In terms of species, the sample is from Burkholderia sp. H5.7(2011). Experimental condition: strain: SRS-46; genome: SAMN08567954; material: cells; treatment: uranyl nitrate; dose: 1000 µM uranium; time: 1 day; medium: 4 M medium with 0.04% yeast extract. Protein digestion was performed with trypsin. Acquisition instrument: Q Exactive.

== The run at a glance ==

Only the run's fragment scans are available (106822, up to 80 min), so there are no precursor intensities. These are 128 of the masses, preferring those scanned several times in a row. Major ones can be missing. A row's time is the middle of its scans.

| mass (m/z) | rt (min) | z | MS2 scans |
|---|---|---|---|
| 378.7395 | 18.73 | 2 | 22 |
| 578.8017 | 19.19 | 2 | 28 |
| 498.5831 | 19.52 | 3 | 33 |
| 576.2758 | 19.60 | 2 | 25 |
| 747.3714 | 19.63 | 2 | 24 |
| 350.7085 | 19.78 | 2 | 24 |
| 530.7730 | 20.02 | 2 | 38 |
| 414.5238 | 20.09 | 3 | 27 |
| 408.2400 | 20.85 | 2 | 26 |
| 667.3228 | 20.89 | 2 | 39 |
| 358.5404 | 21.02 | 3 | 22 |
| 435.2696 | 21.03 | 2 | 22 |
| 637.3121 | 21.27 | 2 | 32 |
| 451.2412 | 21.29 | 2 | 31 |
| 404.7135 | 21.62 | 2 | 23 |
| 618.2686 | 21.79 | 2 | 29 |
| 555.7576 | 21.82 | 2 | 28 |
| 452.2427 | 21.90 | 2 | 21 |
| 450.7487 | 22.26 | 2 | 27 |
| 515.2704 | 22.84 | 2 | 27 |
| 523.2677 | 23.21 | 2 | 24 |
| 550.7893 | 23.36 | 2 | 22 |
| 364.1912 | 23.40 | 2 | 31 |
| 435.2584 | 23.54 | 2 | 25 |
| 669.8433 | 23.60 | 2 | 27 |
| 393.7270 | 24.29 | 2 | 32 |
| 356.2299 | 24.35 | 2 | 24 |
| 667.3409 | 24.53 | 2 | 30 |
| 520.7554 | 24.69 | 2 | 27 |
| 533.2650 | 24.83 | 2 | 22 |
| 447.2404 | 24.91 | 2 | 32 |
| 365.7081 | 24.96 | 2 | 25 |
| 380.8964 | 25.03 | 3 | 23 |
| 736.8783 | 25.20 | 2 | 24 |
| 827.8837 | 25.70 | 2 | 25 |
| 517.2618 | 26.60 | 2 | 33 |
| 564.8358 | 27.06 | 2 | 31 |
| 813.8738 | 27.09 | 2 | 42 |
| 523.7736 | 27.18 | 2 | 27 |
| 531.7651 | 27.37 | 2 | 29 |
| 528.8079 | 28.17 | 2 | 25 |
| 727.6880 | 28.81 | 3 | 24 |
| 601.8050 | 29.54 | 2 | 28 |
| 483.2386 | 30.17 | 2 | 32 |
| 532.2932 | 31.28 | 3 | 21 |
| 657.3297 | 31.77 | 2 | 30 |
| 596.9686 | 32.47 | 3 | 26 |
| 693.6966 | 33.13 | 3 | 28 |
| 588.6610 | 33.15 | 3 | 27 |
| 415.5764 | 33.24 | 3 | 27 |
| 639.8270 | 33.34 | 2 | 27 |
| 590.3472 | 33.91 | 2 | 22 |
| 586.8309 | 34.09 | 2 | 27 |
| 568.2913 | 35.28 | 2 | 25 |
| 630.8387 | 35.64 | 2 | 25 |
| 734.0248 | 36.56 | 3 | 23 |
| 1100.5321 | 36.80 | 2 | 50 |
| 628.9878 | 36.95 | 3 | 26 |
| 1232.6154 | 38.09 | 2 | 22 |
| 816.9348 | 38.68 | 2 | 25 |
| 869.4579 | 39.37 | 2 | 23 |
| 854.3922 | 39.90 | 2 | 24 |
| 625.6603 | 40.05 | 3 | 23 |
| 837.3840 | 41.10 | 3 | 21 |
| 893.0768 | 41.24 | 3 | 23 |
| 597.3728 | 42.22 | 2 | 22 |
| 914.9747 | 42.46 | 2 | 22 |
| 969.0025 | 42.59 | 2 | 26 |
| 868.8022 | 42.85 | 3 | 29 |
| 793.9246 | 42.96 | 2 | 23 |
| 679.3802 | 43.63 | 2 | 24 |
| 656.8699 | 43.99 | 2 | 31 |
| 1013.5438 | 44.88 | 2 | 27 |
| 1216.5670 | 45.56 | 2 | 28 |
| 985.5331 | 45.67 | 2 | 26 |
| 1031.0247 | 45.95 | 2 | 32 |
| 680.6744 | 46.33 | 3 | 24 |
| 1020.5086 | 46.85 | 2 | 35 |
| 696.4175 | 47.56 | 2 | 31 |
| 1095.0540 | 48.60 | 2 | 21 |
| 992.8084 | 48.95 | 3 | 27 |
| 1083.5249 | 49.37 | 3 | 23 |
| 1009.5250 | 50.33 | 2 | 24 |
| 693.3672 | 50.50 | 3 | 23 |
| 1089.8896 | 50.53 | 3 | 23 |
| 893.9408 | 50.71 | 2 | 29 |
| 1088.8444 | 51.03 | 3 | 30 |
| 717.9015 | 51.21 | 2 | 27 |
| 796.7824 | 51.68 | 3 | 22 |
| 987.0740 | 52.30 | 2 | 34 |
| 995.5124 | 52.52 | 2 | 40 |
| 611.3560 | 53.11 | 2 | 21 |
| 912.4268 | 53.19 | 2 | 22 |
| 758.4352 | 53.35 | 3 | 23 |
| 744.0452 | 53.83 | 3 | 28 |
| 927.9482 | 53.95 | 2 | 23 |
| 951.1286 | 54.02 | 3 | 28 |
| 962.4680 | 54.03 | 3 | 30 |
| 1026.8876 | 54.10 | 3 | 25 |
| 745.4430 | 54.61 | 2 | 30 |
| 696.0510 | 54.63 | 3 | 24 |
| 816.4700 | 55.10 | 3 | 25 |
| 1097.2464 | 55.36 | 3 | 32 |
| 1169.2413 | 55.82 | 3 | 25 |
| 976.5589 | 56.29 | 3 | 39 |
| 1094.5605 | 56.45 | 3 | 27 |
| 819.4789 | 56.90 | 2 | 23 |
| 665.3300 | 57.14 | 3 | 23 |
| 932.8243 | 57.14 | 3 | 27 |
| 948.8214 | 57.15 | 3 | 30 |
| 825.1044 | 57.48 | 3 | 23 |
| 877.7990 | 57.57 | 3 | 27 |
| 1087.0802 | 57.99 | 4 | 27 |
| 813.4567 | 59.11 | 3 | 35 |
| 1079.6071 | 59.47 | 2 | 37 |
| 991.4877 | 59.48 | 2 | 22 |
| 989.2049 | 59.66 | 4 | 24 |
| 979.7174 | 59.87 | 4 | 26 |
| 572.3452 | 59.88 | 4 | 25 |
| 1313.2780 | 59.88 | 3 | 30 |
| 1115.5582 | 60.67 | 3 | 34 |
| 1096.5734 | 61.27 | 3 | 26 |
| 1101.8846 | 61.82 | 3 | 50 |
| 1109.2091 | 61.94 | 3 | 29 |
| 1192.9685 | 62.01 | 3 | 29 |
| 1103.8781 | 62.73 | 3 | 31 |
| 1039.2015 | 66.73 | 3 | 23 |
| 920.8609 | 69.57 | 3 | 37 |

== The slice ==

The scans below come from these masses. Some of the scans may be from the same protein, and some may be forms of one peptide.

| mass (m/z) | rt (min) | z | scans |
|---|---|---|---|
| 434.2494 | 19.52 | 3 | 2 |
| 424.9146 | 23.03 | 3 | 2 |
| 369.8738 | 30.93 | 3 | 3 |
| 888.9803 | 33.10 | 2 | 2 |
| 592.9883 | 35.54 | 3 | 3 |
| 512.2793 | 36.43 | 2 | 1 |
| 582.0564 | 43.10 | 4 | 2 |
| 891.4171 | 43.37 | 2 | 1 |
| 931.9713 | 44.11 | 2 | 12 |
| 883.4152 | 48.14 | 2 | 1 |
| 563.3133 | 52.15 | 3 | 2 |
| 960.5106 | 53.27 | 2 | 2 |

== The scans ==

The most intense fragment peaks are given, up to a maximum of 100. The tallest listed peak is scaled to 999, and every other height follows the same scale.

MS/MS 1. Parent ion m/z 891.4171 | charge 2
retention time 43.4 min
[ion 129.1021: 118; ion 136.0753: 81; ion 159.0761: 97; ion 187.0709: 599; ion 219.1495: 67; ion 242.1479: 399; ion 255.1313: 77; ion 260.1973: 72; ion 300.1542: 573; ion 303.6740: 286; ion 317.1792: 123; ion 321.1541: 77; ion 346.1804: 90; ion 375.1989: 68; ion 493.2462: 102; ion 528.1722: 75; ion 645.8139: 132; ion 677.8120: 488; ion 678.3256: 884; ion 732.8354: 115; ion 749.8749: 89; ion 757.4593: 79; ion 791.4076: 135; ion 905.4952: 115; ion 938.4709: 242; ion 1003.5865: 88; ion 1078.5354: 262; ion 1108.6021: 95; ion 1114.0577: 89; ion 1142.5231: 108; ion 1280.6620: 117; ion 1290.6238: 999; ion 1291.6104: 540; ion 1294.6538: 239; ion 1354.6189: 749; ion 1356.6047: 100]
Interpretation: DALQPDGM(ox)FIGQFNGR (almost certain)
From: HIT family hydrolase (WJ68_12935, A0ABD4E4W4, Burkholderia ubonensis)
Peak labels:
| m/z | ion |
|---|---|
| 159.0761 | a2 |
| 187.0709 | b2 |
| 242.1479 | LQ internal |
| 300.1542 | b3 |
| 346.1804 | y3 |
| 493.2462 | y4 |
| 645.8139 | y12-CH4SO++ |
| 677.8120 | y12++ |
| 678.3256 | y6 |
| 732.8354 | y13-H2O++ |
| 791.4076 | y7 |
| 938.4709 | y8 |
| 1078.5354 | y10-CH4SO |
| 1142.5231 | y10 |
| 1354.6189 | y12 |

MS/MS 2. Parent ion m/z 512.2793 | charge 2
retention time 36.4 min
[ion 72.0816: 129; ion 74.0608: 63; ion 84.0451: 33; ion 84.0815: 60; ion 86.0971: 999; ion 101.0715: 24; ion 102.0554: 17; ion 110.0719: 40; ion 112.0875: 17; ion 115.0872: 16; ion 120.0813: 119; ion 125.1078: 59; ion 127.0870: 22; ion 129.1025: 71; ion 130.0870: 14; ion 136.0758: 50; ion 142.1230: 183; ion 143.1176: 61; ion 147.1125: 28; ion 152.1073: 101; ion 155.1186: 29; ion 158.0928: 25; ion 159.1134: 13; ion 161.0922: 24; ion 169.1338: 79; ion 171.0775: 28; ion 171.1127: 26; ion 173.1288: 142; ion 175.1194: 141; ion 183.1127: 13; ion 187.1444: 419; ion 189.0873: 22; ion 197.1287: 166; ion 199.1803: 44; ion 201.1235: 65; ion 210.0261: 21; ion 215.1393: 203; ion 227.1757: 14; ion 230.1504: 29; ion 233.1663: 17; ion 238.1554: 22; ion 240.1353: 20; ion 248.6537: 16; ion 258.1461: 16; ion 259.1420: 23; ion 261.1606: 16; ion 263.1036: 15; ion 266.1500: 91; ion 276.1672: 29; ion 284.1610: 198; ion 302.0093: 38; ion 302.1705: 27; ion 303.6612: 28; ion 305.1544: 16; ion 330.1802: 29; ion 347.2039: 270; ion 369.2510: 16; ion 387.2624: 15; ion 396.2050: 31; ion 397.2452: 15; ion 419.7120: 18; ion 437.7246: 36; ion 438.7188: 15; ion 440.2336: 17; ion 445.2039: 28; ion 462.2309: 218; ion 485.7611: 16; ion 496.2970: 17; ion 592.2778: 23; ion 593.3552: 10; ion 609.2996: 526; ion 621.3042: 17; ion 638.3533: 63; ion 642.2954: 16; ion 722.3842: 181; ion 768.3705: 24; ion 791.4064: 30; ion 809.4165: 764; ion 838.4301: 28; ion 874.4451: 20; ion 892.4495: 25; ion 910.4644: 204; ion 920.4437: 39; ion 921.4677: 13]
Interpretation: LTSLFDATR (almost certain)
From: HAD family hydrolase (DPR02_12175, A0AAQ0FD51, Burkholderia cepacia)
Peak labels:
| m/z | ion |
|---|---|
| 74.0608 | imm T |
| 86.0971 | imm L/I |
| 112.0875 | imm R-NH3 |
| 120.0813 | imm F |
| 158.0928 | y1-NH3 |
| 161.0922 | TS-CO internal |
| 171.0775 | TS-H2O internal |
| 173.1288 | SL-CO internal |
| 175.1194 | y1 |
| 183.1127 | SL-H2O internal |
| 187.1444 | a2 |
| 189.0873 | TS internal |
| 197.1287 | b2-H2O |
| 201.1235 | SL internal |
| 215.1393 | b2 |
| 233.1663 | LF-CO internal |
| 259.1420 | y2-NH3 |
| 261.1606 | LF internal |
| 263.1036 | FD internal |
| 276.1672 | y2 |
| 284.1610 | b3-H2O |
| 302.1705 | b3 |
| 305.1544 | y5++ |
| 330.1802 | y3-NH3 |
| 347.2039 | y3 |
| 396.2050 | y7-H2O++ |
| 397.2452 | b4-H2O |
| 445.2039 | y4-NH3 |
| 462.2309 | y4 |
| 592.2778 | y5-NH3 |
| 609.2996 | y5 |
| 722.3842 | y6 |
| 791.4064 | y7-H2O |
| 809.4165 | y7 |
| 892.4495 | y8-H2O |
| 910.4644 | y8 |

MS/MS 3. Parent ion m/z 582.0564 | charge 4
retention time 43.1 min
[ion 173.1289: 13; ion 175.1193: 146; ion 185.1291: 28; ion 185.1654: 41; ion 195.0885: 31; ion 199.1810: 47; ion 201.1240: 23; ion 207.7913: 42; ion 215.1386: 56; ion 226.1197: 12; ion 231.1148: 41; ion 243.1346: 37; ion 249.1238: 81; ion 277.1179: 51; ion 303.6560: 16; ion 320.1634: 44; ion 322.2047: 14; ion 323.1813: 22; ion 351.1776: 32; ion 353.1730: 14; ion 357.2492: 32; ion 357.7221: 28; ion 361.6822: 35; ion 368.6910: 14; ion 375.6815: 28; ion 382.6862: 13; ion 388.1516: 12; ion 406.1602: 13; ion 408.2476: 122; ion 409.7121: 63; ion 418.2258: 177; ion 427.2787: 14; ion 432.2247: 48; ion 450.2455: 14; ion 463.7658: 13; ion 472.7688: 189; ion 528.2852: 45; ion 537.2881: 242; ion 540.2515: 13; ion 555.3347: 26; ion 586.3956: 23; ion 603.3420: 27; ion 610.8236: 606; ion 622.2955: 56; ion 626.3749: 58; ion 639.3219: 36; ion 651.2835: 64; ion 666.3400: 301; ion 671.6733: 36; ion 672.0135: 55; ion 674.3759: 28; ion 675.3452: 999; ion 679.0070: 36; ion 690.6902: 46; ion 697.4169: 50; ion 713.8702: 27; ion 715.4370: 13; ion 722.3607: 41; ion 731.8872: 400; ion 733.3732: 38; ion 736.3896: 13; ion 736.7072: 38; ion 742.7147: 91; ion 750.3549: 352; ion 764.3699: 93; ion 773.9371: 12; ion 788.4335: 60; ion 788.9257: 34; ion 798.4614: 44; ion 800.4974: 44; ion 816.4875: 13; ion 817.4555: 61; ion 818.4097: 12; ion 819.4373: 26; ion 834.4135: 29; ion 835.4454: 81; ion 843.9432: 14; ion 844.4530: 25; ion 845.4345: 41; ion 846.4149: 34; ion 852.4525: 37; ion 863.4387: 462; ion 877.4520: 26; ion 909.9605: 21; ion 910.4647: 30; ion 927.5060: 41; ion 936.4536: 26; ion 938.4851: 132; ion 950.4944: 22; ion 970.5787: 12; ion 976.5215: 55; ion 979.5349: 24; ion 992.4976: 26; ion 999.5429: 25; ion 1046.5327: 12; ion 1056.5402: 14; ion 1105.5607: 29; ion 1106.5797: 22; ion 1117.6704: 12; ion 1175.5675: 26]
Interpretation: VGVGHGDQLIEFEETAAQLRR (almost certain)
From: 2-hydroxychromene-2-carboxylate isomerase (WK67_07335, A0AAU8UB43, Burkholderia ubonensis)
Peak labels:
| m/z | ion |
|---|---|
| 175.1193 | y1 |
| 195.0885 | GH internal |
| 215.1386 | y5+++ |
| 243.1346 | IE internal |
| 249.1238 | EF-CO internal |
| 277.1179 | EF internal |
| 322.2047 | y5++ |
| 351.1776 | GVGH internal |
| 357.7221 | y6++ |
| 375.6815 | b8++ |
| 388.1516 | EFE-H2O internal |
| 406.1602 | EFE internal |
| 408.2476 | y7++ |
| 427.2787 | y3-NH3 |
| 432.2247 | b9++ |
| 450.2455 | b5 |
| 463.7658 | y8-H2O++ |
| 472.7688 | y8++ |
| 528.2852 | y9-H2O++ |
| 537.2881 | y9++ |
| 555.3347 | y4-NH3 |
| 610.8236 | y10++ |
| 622.2955 | b7 |
| 626.3749 | y5-NH3 |
| 666.3400 | y11-H2O++ |
| 671.6733 | y17+++ |
| 672.0135 | y17+++ iso1 |
| 675.3452 | y11++ |
| 690.6902 | y18+++ |
| 697.4169 | y6-NH3 |
| 722.3607 | a8 |
| 731.8872 | y12++ |
| 742.7147 | y20+++ |
| 750.3549 | b8 |
| 788.4335 | y13++ |
| 798.4614 | y7-NH3 |
| 835.4454 | a9 |
| 843.9432 | y14-NH3++ |
| 845.4345 | b9-H2O |
| 846.4149 | b9-NH3 |
| 852.4525 | y14++ |
| 863.4387 | b9 |
| 927.5060 | y8-NH3 |
| 938.4851 | y16++ |
| 976.5215 | b10 |
| 1056.5402 | y9-NH3 |
| 1105.5607 | b11 |
Probably co-isolated: ISDKWFGIDVTKPIK, 3+, precursor 583.00. Ions: b2 201.1240, y3 357.2492, y5 586.3956, b7 834.4135, y10 1117.6704

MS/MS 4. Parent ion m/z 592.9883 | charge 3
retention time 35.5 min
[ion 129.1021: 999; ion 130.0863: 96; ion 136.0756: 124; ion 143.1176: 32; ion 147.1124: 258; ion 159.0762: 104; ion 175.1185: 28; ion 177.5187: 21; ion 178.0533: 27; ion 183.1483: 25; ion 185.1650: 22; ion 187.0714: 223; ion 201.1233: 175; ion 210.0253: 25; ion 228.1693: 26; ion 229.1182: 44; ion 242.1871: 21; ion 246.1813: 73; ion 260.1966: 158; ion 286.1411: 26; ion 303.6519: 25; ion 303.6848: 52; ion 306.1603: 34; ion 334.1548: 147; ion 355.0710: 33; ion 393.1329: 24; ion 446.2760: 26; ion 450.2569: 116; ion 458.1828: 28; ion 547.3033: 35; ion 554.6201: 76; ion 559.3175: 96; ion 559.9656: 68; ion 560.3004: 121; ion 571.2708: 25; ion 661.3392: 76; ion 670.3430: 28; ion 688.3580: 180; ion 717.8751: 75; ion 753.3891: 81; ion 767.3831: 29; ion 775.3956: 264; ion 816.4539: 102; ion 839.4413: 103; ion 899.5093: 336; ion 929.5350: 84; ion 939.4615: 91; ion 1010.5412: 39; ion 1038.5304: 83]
Interpretation: VKDINDYLKEGQQVK (almost certain)
From: Polyribonucleotide nucleotidyltransferase (pnp, A0A0J5WN52, Burkholderia cepacia)
Peak labels:
| m/z | ion |
|---|---|
| 129.1021 | y1-H2O |
| 130.0863 | y1-NH3 |
| 136.0756 | imm Y |
| 147.1124 | y1 |
| 228.1693 | b2 |
| 246.1813 | y2 |
| 458.1828 | DIND internal |
| 559.3175 | y5 |
| 559.9656 | y14+++ |
| 560.3004 | y14+++ iso1 |
| 661.3392 | y11++ |
| 670.3430 | y6-H2O |
| 688.3580 | y6 |
| 717.8751 | y12++ |
| 775.3956 | y13++ |
| 816.4539 | y7 |
| 839.4413 | y14++ |
| 929.5350 | y8 |

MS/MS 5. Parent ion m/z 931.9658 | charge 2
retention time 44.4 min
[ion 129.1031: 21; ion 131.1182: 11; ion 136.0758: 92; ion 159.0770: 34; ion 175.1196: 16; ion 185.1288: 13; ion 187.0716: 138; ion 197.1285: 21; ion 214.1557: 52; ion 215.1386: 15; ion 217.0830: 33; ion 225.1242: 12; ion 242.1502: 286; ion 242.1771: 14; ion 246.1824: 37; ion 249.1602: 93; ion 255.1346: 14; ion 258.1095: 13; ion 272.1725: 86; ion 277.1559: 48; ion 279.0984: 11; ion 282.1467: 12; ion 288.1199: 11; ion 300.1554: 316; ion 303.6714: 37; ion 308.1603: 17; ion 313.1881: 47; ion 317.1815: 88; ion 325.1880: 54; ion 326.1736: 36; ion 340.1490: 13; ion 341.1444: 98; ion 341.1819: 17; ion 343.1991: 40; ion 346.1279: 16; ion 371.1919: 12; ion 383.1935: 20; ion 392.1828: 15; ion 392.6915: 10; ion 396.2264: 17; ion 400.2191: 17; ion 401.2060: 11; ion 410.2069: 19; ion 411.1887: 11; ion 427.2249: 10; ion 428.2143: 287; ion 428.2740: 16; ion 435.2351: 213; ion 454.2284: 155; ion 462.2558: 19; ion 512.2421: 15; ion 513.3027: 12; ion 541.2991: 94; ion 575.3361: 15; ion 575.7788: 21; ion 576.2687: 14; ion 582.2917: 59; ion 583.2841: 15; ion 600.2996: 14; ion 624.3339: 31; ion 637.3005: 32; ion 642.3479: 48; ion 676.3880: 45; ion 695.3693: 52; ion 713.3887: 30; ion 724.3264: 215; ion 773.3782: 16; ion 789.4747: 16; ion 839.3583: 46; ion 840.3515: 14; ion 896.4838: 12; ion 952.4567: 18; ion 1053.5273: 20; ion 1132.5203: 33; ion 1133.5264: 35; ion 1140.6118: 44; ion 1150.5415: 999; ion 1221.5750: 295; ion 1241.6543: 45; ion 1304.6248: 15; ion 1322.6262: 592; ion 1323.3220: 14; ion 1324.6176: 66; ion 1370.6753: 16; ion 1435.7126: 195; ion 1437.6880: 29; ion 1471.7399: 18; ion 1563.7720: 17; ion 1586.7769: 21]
Interpretation: DALQITAPTLDPSDYSR (almost certain)
From: HAD family hydrolase (DPR02_12175, A0AAQ0FD51, Burkholderia cepacia)
Peak labels:
| m/z | ion |
|---|---|
| 136.0758 | imm Y |
| 159.0770 | a2 |
| 175.1196 | y1 |
| 185.1288 | AL internal |
| 187.0716 | b2 |
| 197.1285 | IT-H2O internal |
| 214.1557 | LQ-CO internal |
| 215.1386 | IT internal |
| 242.1502 | LQ internal |
| 279.0984 | DY internal |
| 282.1467 | b3-H2O |
| 300.1554 | b3 |
| 313.1881 | ALQ internal |
| 325.1880 | QIT-H2O internal |
| 326.1736 | LDP internal |
| 343.1991 | QIT internal |
| 371.1919 | TAPT internal |
| 400.2191 | a4 |
| 410.2069 | b4-H2O |
| 411.1887 | b4-NH3 |
| 428.2143 | b4 |
| 513.3027 | a5 |
| 541.2991 | b5 |
| 575.7788 | y10++ |
| 624.3339 | b6-H2O |
| 642.3479 | b6 |
| 695.3693 | b7-H2O |
| 713.3887 | b7 |
| 724.3264 | y6 |
| 773.3782 | y14-H2O++ |
| 839.3583 | y7 |
| 1132.5203 | y10-H2O |
| 1133.5264 | y10-NH3 |
| 1150.5415 | y10 |
| 1221.5750 | y11 |
| 1304.6248 | y12-H2O |
| 1322.6262 | y12 |
| 1435.7126 | y13 |
| 1563.7720 | y14 |
Probably co-isolated: LYDTETSTYITLTDVK, 2+, precursor 931.97. Ions: y2 246.1824, b2 277.1559, b3 392.1828, y4 462.2558, y6 676.3880, y7 789.4747, y10 1140.6118, y14 1586.7769

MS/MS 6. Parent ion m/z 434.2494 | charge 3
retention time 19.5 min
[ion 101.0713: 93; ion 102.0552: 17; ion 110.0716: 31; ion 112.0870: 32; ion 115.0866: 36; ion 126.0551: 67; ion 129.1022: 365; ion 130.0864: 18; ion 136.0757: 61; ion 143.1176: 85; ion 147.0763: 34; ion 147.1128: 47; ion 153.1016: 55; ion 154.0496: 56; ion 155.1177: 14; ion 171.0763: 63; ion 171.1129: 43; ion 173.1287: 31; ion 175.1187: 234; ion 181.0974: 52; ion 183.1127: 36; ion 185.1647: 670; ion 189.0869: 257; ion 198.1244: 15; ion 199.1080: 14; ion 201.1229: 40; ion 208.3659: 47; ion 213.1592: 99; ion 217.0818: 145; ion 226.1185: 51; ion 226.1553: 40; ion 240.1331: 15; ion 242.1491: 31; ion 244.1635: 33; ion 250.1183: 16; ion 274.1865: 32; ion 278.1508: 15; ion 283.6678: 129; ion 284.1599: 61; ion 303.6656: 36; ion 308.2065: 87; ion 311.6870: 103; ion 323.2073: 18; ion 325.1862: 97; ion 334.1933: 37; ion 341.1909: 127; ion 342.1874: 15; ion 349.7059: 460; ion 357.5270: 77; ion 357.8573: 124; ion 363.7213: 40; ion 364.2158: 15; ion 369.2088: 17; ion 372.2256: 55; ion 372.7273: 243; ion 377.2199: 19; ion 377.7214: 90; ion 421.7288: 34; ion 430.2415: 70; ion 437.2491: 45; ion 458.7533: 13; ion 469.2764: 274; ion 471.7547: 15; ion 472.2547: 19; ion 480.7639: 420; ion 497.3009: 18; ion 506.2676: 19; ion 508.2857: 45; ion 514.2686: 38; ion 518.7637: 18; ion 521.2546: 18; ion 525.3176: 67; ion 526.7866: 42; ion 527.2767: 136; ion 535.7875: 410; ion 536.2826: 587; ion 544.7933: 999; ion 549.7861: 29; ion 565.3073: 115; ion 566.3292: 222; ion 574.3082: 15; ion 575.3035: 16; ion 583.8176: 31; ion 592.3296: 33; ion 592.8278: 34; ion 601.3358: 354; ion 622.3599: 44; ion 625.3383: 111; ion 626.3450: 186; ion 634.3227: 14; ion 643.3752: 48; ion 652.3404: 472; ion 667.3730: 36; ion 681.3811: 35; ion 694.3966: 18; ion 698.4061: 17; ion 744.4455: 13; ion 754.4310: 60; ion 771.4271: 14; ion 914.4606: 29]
Interpretation: VIQTDEKGRVR (almost certain)
From: Polyribonucleotide nucleotidyltransferase (pnp, A0A0J5WN52, Burkholderia cepacia)
Peak labels:
| m/z | ion |
|---|---|
| 101.0713 | imm Q |
| 102.0552 | imm E |
| 112.0870 | imm R-NH3 |
| 175.1187 | y1 |
| 185.1647 | a2 |
| 189.0869 | TD-CO internal |
| 213.1592 | b2 |
| 217.0818 | TD internal |
| 242.1491 | IQ internal |
| 274.1865 | y2 |
| 308.2065 | y5++ |
| 323.2073 | b3-H2O |
| 363.7213 | y6-H2O++ |
| 364.2158 | y6-NH3++ |
| 372.7273 | y6++ |
| 421.7288 | y7-NH3++ |
| 430.2415 | y7++ |
| 471.7547 | y8-H2O++ |
| 472.2547 | y8-NH3++ |
| 480.7639 | y8++ |
| 535.7875 | y9-H2O++ |
| 536.2826 | y9-NH3++ |
| 544.7933 | y9++ |
| 592.3296 | y10-H2O++ |
| 592.8278 | y10-NH3++ |
| 601.3358 | y10++ |
| 744.4455 | y6 |

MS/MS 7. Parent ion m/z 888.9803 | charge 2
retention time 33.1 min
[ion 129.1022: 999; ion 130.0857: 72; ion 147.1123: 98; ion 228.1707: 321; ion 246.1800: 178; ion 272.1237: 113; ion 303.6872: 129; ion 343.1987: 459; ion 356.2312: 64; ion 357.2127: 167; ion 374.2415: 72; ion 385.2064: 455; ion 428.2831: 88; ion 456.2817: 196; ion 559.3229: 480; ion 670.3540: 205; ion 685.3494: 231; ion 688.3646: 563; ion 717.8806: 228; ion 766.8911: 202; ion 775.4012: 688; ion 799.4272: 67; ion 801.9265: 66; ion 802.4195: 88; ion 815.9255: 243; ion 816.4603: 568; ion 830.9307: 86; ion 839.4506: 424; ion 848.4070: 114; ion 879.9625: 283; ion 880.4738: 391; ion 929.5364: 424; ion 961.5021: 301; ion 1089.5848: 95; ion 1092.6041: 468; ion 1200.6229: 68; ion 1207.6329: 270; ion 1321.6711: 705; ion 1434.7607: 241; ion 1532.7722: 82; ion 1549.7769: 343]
The same neutral mass as scan 4, in a different charge state, but 2 min earlier. Recurring here: scan 4's y2, y5, y6, y7, y8, y12++, y13++ and y14++.
Interpretation: VKDINDYLKEGQQVK (almost certain)
From: Polyribonucleotide nucleotidyltransferase (pnp, A0A0J5WN52, Burkholderia cepacia)
Peak labels:
| m/z | ion |
|---|---|
| 129.1022 | y1-H2O |
| 130.0857 | y1-NH3 |
| 147.1123 | y1 |
| 228.1707 | b2 |
| 246.1800 | y2 |
| 343.1987 | b3 |
| 356.2312 | y3-H2O |
| 357.2127 | y3-NH3 |
| 374.2415 | y3 |
| 456.2817 | b4 |
| 559.3229 | y5 |
| 670.3540 | y6-H2O |
| 685.3494 | b6 |
| 688.3646 | y6 |
| 717.8806 | y12++ |
| 766.8911 | y13-NH3++ |
| 775.4012 | y13++ |
| 799.4272 | y7-NH3 |
| 815.9255 | b14++ |
| 816.4603 | y7 |
| 830.9307 | y14-NH3++ |
| 839.4506 | y14++ |
| 848.4070 | b7 |
| 879.9625 | prec-H2O++ |
| 880.4738 | prec-NH3++ |
| 929.5364 | y8 |
| 961.5021 | b8 |
| 1089.5848 | b9 |
| 1092.6041 | y9 |
| 1200.6229 | b10-H2O |
| 1207.6329 | y10 |
| 1321.6711 | y11 |
| 1434.7607 | y12 |
| 1532.7722 | y13-NH3 |
| 1549.7769 | y13 |

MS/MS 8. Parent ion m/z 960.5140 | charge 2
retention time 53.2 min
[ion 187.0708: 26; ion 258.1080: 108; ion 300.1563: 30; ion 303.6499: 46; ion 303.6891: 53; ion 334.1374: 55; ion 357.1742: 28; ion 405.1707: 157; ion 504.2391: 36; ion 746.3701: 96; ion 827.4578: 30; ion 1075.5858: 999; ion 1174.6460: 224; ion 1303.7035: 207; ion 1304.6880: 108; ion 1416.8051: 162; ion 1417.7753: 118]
Interpretation: FGEAVLEVPVSVSAFAAAR (highly likely)
From: Water stress and hypersensitive response domain-containing protein (WK53_01180, A0AAW3N976, Burkholderia ubonensis)
Peak labels:
| m/z | ion |
|---|---|
| 187.0708 | GE internal |
| 258.1080 | GEA internal |
| 300.1563 | EAV internal |
| 334.1374 | b3 |
| 357.1742 | GEAV internal |
| 405.1707 | b4 |
| 504.2391 | b5 |
| 746.3701 | b7 |
| 1075.5858 | y11 |
| 1174.6460 | y12 |
| 1303.7035 | y13 |
| 1416.8051 | y14 |

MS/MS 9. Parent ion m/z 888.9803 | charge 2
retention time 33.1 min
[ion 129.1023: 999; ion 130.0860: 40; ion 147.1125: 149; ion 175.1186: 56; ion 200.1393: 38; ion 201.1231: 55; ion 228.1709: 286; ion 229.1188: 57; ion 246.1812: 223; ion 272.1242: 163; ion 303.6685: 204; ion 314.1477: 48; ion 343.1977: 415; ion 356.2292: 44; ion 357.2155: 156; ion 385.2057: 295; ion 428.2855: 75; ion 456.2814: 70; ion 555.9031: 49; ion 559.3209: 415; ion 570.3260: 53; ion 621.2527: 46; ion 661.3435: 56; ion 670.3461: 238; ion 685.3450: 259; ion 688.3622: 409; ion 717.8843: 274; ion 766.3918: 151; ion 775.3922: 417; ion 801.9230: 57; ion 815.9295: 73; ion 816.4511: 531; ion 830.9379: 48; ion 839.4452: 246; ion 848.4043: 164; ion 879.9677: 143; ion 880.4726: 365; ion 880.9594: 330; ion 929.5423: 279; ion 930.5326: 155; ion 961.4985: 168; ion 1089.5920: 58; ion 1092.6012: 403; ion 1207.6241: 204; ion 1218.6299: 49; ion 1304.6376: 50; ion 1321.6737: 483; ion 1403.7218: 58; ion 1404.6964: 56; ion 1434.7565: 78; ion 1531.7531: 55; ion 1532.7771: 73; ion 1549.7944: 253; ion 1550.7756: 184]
The same precursor as scan 7 and at about the same time. Recurring here: that scan's y9, y10, y11, y12, y12++, y13, y13++ and y14++.
Interpretation: VKDINDYLKEGQQVK (almost certain)
From: Polyribonucleotide nucleotidyltransferase (pnp, A0A0J5WN52, Burkholderia cepacia)
Peak labels:
| m/z | ion |
|---|---|
| 129.1023 | y1-H2O |
| 130.0860 | y1-NH3 |
| 147.1125 | y1 |
| 201.1231 | DI-CO internal |
| 228.1709 | b2 |
| 229.1188 | DI internal |
| 246.1812 | y2 |
| 314.1477 | GQQ internal |
| 343.1977 | b3 |
| 356.2292 | y3-H2O |
| 357.2155 | y3-NH3 |
| 428.2855 | a4 |
| 456.2814 | b4 |
| 559.3209 | y5 |
| 570.3260 | b5 |
| 661.3435 | y11++ |
| 670.3461 | y6-H2O |
| 685.3450 | b6 |
| 688.3622 | y6 |
| 717.8843 | y12++ |
| 766.3918 | b13++ |
| 775.3922 | y13++ |
| 815.9295 | b14++ |
| 816.4511 | y7 |
| 830.9379 | y14-NH3++ |
| 839.4452 | y14++ |
| 848.4043 | b7 |
| 879.9677 | prec-H2O++ |
| 880.4726 | prec-NH3++ |
| 929.5423 | y8 |
| 961.4985 | b8 |
| 1089.5920 | b9 |
| 1092.6012 | y9 |
| 1207.6241 | y10 |
| 1218.6299 | b10 |
| 1304.6376 | y11-NH3 |
| 1321.6737 | y11 |
| 1403.7218 | b12 |
| 1434.7565 | y12 |
| 1532.7771 | y13-NH3 |
| 1549.7944 | y13 |

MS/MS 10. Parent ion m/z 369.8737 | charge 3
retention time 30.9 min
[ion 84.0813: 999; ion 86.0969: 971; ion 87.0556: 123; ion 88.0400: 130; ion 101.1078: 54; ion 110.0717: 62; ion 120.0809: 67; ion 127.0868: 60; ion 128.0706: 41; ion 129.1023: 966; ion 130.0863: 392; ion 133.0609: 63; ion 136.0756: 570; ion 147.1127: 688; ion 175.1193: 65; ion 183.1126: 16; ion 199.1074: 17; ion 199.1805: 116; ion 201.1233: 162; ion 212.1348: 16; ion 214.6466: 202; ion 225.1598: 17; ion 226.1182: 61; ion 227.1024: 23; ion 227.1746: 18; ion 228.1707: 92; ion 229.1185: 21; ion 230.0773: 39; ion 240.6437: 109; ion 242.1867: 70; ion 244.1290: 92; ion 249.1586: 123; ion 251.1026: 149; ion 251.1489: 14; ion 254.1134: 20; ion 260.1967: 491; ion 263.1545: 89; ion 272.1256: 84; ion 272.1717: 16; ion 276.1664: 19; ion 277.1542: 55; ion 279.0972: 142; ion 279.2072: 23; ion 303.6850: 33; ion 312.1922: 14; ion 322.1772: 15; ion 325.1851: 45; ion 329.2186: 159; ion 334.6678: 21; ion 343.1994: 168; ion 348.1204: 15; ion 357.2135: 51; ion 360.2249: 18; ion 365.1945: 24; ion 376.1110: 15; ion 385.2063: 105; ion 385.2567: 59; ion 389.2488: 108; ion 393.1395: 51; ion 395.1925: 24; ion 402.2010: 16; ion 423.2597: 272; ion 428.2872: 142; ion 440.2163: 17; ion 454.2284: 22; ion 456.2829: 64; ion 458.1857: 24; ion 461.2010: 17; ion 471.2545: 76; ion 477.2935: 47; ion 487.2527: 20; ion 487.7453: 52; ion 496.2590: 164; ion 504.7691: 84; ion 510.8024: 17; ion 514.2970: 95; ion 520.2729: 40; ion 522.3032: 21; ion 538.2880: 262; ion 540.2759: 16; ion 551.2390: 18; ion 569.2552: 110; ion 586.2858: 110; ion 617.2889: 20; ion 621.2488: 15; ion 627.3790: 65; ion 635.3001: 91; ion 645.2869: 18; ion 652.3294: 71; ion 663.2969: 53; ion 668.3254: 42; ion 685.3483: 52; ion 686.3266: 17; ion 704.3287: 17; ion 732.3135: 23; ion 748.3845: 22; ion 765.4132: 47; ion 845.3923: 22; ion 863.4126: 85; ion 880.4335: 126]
Against scan 4, this peptide measures about 669.34 Da lighter. Shared peaks include scan 4's b2 and y1. Moved by the same mass, divided by the ion's charge: scan 4's y8 to 260.1967 (y2 here), y14++ to 504.7691 (y8++ here).
Interpretation: VKDINDYLK (almost certain)
From: Polyribonucleotide nucleotidyltransferase (pnp, A0A0J5WN52, Burkholderia cepacia)
Peak labels:
| m/z | ion |
|---|---|
| 84.0813 | imm K-NH3 |
| 86.0969 | imm L/I |
| 87.0556 | imm N |
| 88.0400 | imm D |
| 101.1078 | imm K |
| 129.1023 | y1-H2O |
| 130.0863 | y1-NH3 |
| 136.0756 | imm Y |
| 147.1127 | y1 |
| 201.1233 | DI-CO internal |
| 212.1348 | y3++ |
| 228.1707 | b2 |
| 229.1185 | DI internal |
| 230.0773 | ND internal |
| 242.1867 | y2-H2O |
| 244.1290 | KD internal |
| 251.1026 | DY-CO internal |
| 260.1967 | y2 |
| 277.1542 | b5-NH3++ |
| 279.0972 | DY internal |
| 325.1851 | b3-H2O |
| 334.6678 | b6-NH3++ |
| 343.1994 | b3 |
| 357.2135 | KDI internal |
| 393.1395 | NDY internal |
| 423.2597 | y3 |
| 428.2872 | a4 |
| 456.2829 | b4 |
| 458.1857 | DIND internal |
| 471.2545 | KDIN internal |
| 496.2590 | y8-NH3++ |
| 504.7691 | y8++ |
| 520.2729 | y4-H2O |
| 538.2880 | y4 |
| 635.3001 | y5-NH3 |
| 652.3294 | y5 |
| 668.3254 | b6-NH3 |
| 685.3483 | b6 |
| 748.3845 | y6-NH3 |
| 765.4132 | y6 |
| 863.4126 | y7-NH3 |
| 880.4335 | y7 |

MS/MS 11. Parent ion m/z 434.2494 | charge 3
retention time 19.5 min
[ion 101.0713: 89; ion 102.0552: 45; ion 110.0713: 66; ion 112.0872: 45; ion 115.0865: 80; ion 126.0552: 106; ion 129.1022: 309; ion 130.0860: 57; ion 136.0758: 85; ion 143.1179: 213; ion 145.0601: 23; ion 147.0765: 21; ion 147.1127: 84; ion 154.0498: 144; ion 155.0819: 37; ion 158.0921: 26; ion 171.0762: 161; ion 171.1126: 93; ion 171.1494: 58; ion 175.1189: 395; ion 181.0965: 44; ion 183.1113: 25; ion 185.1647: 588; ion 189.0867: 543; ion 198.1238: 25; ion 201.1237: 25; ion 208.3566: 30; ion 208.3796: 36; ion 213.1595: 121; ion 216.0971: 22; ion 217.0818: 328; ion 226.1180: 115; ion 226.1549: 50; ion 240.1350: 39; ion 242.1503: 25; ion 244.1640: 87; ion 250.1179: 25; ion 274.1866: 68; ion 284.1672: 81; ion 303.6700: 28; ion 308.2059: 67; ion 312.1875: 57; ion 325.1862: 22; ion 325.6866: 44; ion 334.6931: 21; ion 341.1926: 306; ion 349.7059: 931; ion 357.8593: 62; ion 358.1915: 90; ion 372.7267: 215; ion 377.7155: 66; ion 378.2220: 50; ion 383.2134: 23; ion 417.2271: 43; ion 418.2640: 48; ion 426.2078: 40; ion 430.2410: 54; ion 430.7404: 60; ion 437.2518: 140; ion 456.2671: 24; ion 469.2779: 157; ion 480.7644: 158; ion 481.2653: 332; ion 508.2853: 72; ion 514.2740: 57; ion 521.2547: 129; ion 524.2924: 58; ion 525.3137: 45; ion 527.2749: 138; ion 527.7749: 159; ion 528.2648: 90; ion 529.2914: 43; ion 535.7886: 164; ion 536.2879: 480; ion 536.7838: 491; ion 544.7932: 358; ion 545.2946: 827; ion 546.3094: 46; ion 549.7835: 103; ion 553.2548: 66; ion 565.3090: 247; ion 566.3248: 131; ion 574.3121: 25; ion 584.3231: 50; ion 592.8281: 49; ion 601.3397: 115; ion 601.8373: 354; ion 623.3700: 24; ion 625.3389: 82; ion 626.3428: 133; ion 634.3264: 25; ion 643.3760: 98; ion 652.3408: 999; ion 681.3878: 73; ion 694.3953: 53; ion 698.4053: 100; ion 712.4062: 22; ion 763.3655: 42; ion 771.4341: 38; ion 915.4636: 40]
The same precursor as scan 6 and at about the same time. The peaks in common include scan 6's y1, y2, y5++, y6++, y7++, y8++, y9++ and y10++.
Interpretation: VIQTDEKGRVR (almost certain)
From: Polyribonucleotide nucleotidyltransferase (pnp, A0A0J5WN52, Burkholderia cepacia)
Peak labels:
| m/z | ion |
|---|---|
| 101.0713 | imm Q |
| 102.0552 | imm E |
| 112.0872 | imm R-NH3 |
| 158.0921 | y1-NH3 |
| 175.1189 | y1 |
| 185.1647 | a2 |
| 213.1595 | b2 |
| 274.1866 | y2 |
| 308.2059 | y5++ |
| 372.7267 | y6++ |
| 430.2410 | y7++ |
| 430.7404 | y7++ iso1 |
| 480.7644 | y8++ |
| 535.7886 | y9-H2O++ |
| 544.7932 | y9++ |
| 592.8281 | y10-NH3++ |
| 601.3397 | y10++ |

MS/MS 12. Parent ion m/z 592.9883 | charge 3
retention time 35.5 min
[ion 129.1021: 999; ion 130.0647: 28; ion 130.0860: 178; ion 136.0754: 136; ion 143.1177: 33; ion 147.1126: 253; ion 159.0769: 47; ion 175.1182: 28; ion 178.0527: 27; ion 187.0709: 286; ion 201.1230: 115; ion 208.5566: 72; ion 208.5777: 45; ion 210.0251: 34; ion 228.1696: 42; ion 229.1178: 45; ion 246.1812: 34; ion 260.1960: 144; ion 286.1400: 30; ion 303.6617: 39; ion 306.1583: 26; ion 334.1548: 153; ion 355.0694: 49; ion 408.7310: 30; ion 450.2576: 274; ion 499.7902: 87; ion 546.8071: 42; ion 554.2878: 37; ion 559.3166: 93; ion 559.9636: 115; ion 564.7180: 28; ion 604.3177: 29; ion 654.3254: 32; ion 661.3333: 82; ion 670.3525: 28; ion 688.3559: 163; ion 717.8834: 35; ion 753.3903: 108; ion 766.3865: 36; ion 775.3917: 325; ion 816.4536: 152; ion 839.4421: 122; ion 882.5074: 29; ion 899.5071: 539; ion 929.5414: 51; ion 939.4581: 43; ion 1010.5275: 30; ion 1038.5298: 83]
The same precursor as scan 4 and at about the same time. The peaks in common include scan 4's y6, y7, y8, y11++, y12++, y13++, y14++ and y14+++.
Interpretation: VKDINDYLKEGQQVK (almost certain)
From: Polyribonucleotide nucleotidyltransferase (pnp, A0A0J5WN52, Burkholderia cepacia)
Peak labels:
| m/z | ion |
|---|---|
| 129.1021 | y1-H2O |
| 130.0860 | y1-NH3 |
| 136.0754 | imm Y |
| 147.1126 | y1 |
| 228.1696 | b2 |
| 246.1812 | y2 |
| 408.7310 | y7++ |
| 546.8071 | y9++ |
| 559.3166 | y5 |
| 559.9636 | y14+++ |
| 604.3177 | y10++ |
| 661.3333 | y11++ |
| 670.3525 | y6-H2O |
| 688.3559 | y6 |
| 717.8834 | y12++ |
| 766.3865 | b13++ |
| 775.3917 | y13++ |
| 816.4536 | y7 |
| 839.4421 | y14++ |
| 929.5414 | y8 |

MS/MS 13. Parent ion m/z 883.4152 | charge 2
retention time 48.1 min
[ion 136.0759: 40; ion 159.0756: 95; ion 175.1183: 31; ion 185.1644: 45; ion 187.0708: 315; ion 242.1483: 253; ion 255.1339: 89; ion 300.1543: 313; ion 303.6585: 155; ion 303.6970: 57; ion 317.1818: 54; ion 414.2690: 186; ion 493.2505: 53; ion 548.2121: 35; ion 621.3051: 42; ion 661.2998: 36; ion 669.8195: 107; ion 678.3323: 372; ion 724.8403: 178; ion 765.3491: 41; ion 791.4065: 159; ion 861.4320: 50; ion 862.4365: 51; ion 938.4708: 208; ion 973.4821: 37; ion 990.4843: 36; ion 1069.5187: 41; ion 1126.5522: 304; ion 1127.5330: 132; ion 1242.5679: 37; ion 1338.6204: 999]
Relative to scan 1, this peptide measures about 16.00 Da lighter. Recurring here: scan 1's b2, b3, y4, y6, y7 and y8. Moved by the same mass, divided by the ion's charge: scan 1's y12 to 1338.6204, y12++ to 669.8195.
Interpretation: DALQPDGMFIGQFNGR (highly likely)
From: HIT family hydrolase (WJ68_12935, A0ABD4E4W4, Burkholderia ubonensis)
Peak labels:
| m/z | ion |
|---|---|
| 159.0756 | a2 |
| 175.1183 | y1 |
| 187.0708 | b2 |
| 242.1483 | LQ internal |
| 300.1543 | b3 |
| 493.2505 | y4 |
| 548.2121 | PDGMF internal |
| 621.3051 | y5 |
| 661.2998 | y6-NH3 |
| 669.8195 | y12++ |
| 678.3323 | y6 |
| 724.8403 | y13-H2O++ |
| 791.4065 | y7 |
| 938.4708 | y8 |
| 1069.5187 | y9 |
| 1126.5522 | y10 |
| 1127.5330 | b11-H2O |
| 1338.6204 | y12 |

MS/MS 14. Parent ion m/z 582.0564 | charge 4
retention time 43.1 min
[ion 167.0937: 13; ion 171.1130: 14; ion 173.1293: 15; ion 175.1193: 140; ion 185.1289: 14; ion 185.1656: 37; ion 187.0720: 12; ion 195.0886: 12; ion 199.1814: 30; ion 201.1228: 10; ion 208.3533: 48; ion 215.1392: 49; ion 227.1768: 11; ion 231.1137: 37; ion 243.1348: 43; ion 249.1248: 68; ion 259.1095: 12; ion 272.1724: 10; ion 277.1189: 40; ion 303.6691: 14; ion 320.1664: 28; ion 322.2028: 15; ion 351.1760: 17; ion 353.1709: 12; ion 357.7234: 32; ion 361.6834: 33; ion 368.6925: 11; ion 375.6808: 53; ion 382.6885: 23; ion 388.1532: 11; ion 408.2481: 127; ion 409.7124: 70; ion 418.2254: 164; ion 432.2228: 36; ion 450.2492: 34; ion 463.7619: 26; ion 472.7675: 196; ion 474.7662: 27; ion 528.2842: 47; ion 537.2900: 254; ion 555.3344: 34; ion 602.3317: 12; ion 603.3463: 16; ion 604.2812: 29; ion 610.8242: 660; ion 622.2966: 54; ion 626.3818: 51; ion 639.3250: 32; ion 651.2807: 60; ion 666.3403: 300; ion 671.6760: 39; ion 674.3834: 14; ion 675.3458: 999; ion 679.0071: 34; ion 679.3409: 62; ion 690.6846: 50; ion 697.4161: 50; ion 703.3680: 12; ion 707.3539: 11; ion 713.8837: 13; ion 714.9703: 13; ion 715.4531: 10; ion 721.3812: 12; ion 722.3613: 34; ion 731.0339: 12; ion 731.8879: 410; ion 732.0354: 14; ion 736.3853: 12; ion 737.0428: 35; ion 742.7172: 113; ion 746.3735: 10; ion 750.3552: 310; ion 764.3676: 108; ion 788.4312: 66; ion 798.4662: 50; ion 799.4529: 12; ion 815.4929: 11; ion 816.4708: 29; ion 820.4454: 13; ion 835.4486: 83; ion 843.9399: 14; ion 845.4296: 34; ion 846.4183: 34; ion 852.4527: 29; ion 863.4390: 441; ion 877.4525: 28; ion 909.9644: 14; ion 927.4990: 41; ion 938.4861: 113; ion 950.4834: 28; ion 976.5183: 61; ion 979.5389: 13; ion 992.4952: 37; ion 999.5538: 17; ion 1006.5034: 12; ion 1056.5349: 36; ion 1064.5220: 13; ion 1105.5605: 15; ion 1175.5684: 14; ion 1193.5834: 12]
Same precursor as scan 3 and at about the same time. Recurring here: that scan's y11++, y12++, y13++, y14++, y16++, y17+++, y18+++ and y20+++.
Interpretation: VGVGHGDQLIEFEETAAQLRR (almost certain)
From: 2-hydroxychromene-2-carboxylate isomerase (WK67_07335, A0AAU8UB43, Burkholderia ubonensis)
Peak labels:
| m/z | ion |
|---|---|
| 167.0937 | GH-CO internal |
| 175.1193 | y1 |
| 195.0886 | GH internal |
| 199.1814 | LI-CO internal |
| 215.1392 | y5+++ |
| 227.1768 | LI internal |
| 243.1348 | IE internal |
| 249.1248 | EF-CO internal |
| 259.1095 | EF-H2O internal |
| 277.1189 | EF internal |
| 322.2028 | y5++ |
| 351.1760 | GVGH internal |
| 357.7234 | y6++ |
| 375.6808 | b8++ |
| 408.2481 | y7++ |
| 432.2228 | b9++ |
| 450.2492 | b5 |
| 463.7619 | y8-H2O++ |
| 472.7675 | y8++ |
| 528.2842 | y9-H2O++ |
| 537.2900 | y9++ |
| 555.3344 | y4-NH3 |
| 604.2812 | b7-H2O |
| 610.8242 | y10++ |
| 622.2966 | b7 |
| 626.3818 | y5-NH3 |
| 666.3403 | y11-H2O++ |
| 671.6760 | y17+++ |
| 675.3458 | y11++ |
| 690.6846 | y18+++ |
| 697.4161 | y6-NH3 |
| 722.3613 | a8 |
| 731.8879 | y12++ |
| 742.7172 | y20+++ |
| 750.3552 | b8 |
| 788.4312 | y13++ |
| 798.4662 | y7-NH3 |
| 815.4929 | y7 |
| 835.4486 | a9 |
| 843.9399 | y14-NH3++ |
| 845.4296 | b9-H2O |
| 846.4183 | b9-NH3 |
| 852.4527 | y14++ |
| 863.4390 | b9 |
| 909.9644 | y15++ |
| 927.4990 | y8-NH3 |
| 938.4861 | y16++ |
| 976.5183 | b10 |
| 1056.5349 | y9-NH3 |
| 1105.5605 | b11 |

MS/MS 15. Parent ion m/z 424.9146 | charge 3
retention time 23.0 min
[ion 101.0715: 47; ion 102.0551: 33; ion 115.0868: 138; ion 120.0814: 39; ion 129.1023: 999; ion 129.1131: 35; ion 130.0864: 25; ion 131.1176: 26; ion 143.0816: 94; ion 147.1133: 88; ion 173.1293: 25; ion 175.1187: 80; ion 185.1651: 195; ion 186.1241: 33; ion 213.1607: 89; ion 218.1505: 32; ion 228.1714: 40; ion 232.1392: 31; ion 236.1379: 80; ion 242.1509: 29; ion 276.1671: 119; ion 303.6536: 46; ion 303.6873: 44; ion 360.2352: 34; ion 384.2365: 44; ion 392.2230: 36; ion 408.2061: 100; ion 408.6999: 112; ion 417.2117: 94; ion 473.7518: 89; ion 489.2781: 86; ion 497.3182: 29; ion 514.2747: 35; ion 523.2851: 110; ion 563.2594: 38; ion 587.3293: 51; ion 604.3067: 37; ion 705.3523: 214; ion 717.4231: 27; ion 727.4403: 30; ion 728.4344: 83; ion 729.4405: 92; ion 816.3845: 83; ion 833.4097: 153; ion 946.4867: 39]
Interpretation: VKVIQTDEKGR (almost certain)
From: Polyribonucleotide nucleotidyltransferase (pnp, A0A0J5WN52, Burkholderia cepacia)
Peak labels:
| m/z | ion |
|---|---|
| 101.0715 | imm Q |
| 102.0551 | imm E |
| 129.1131 | imm R |
| 175.1187 | y1 |
| 228.1714 | b2 |
| 232.1392 | y2 |
| 236.1379 | y4-H2O++ |
| 360.2352 | y3 |
| 408.2061 | y7-H2O++ |
| 408.6999 | y7-NH3++ |
| 417.2117 | y7++ |
| 473.7518 | y8++ |
| 489.2781 | y4 |
| 514.2747 | y9-H2O++ |
| 523.2851 | y9++ |
| 587.3293 | y10++ |
| 604.3067 | y5 |
| 705.3523 | y6 |
| 816.3845 | y7-NH3 |
| 833.4097 | y7 |
| 946.4867 | y8 |

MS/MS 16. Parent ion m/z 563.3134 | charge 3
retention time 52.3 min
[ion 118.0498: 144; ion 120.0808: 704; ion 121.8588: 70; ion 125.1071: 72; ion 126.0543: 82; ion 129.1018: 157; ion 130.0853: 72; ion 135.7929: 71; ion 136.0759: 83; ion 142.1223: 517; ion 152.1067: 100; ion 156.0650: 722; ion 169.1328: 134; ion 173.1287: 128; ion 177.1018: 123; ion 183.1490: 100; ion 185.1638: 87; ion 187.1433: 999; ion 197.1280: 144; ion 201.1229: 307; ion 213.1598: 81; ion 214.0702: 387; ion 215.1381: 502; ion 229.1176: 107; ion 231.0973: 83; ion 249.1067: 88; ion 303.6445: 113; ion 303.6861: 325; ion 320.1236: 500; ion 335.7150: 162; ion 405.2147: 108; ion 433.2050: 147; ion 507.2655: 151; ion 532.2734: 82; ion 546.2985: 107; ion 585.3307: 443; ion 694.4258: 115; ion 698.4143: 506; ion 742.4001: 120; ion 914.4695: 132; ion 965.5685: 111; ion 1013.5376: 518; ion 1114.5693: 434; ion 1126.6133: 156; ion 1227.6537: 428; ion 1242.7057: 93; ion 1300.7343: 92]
Interpretation: no confident match

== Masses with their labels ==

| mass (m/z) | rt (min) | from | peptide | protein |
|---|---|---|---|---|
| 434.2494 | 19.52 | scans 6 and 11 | VIQTDEKGRVR | pnp |
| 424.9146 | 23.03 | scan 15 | VKVIQTDEKGR | pnp |
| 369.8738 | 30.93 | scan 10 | VKDINDYLK | pnp |
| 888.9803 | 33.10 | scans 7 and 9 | VKDINDYLKEGQQVK | pnp |
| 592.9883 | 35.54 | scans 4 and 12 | VKDINDYLKEGQQVK | pnp |
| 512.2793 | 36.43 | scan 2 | LTSLFDATR | HAD family hydrolase (A0AAQ0FD51) |
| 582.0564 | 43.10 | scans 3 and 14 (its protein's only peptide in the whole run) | VGVGHGDQLIEFEETAAQLRR | 2-hydroxychromene-2-carboxylate isomerase (A0AAU8UB43) (rests on one peptide) |
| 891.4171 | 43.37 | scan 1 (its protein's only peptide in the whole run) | DALQPDGM(ox)FIGQFNGR | HIT family hydrolase (A0ABD4E4W4) (rests on one peptide) |
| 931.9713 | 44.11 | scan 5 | DALQITAPTLDPSDYSR | HAD family hydrolase (A0AAQ0FD51) |
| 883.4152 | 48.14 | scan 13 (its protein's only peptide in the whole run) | DALQPDGMFIGQFNGR | HIT family hydrolase (A0ABD4E4W4) (rests on one peptide) |
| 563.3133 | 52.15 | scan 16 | not assigned | - |
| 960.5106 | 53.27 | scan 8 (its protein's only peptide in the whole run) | FGEAVLEVPVSVSAFAAAR | Water stress and hypersensitive response domain-containing protein (A0AAW3N976) (rests on one peptide) |

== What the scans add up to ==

- Scans 2 and 5: 2 peptides of HAD family hydrolase (DPR02_12175, A0AAQ0FD51, Burkholderia cepacia). These scans cover residues 55-71 and 127-135 of its 219 residues.
- Scans 4, 6, 7, 9, 10, 11, 12 and 15: 4 peptides of Polyribonucleotide nucleotidyltransferase (pnp, A0A0J5WN52, Burkholderia cepacia). These scans cover residues 666-693 of its 715 residues.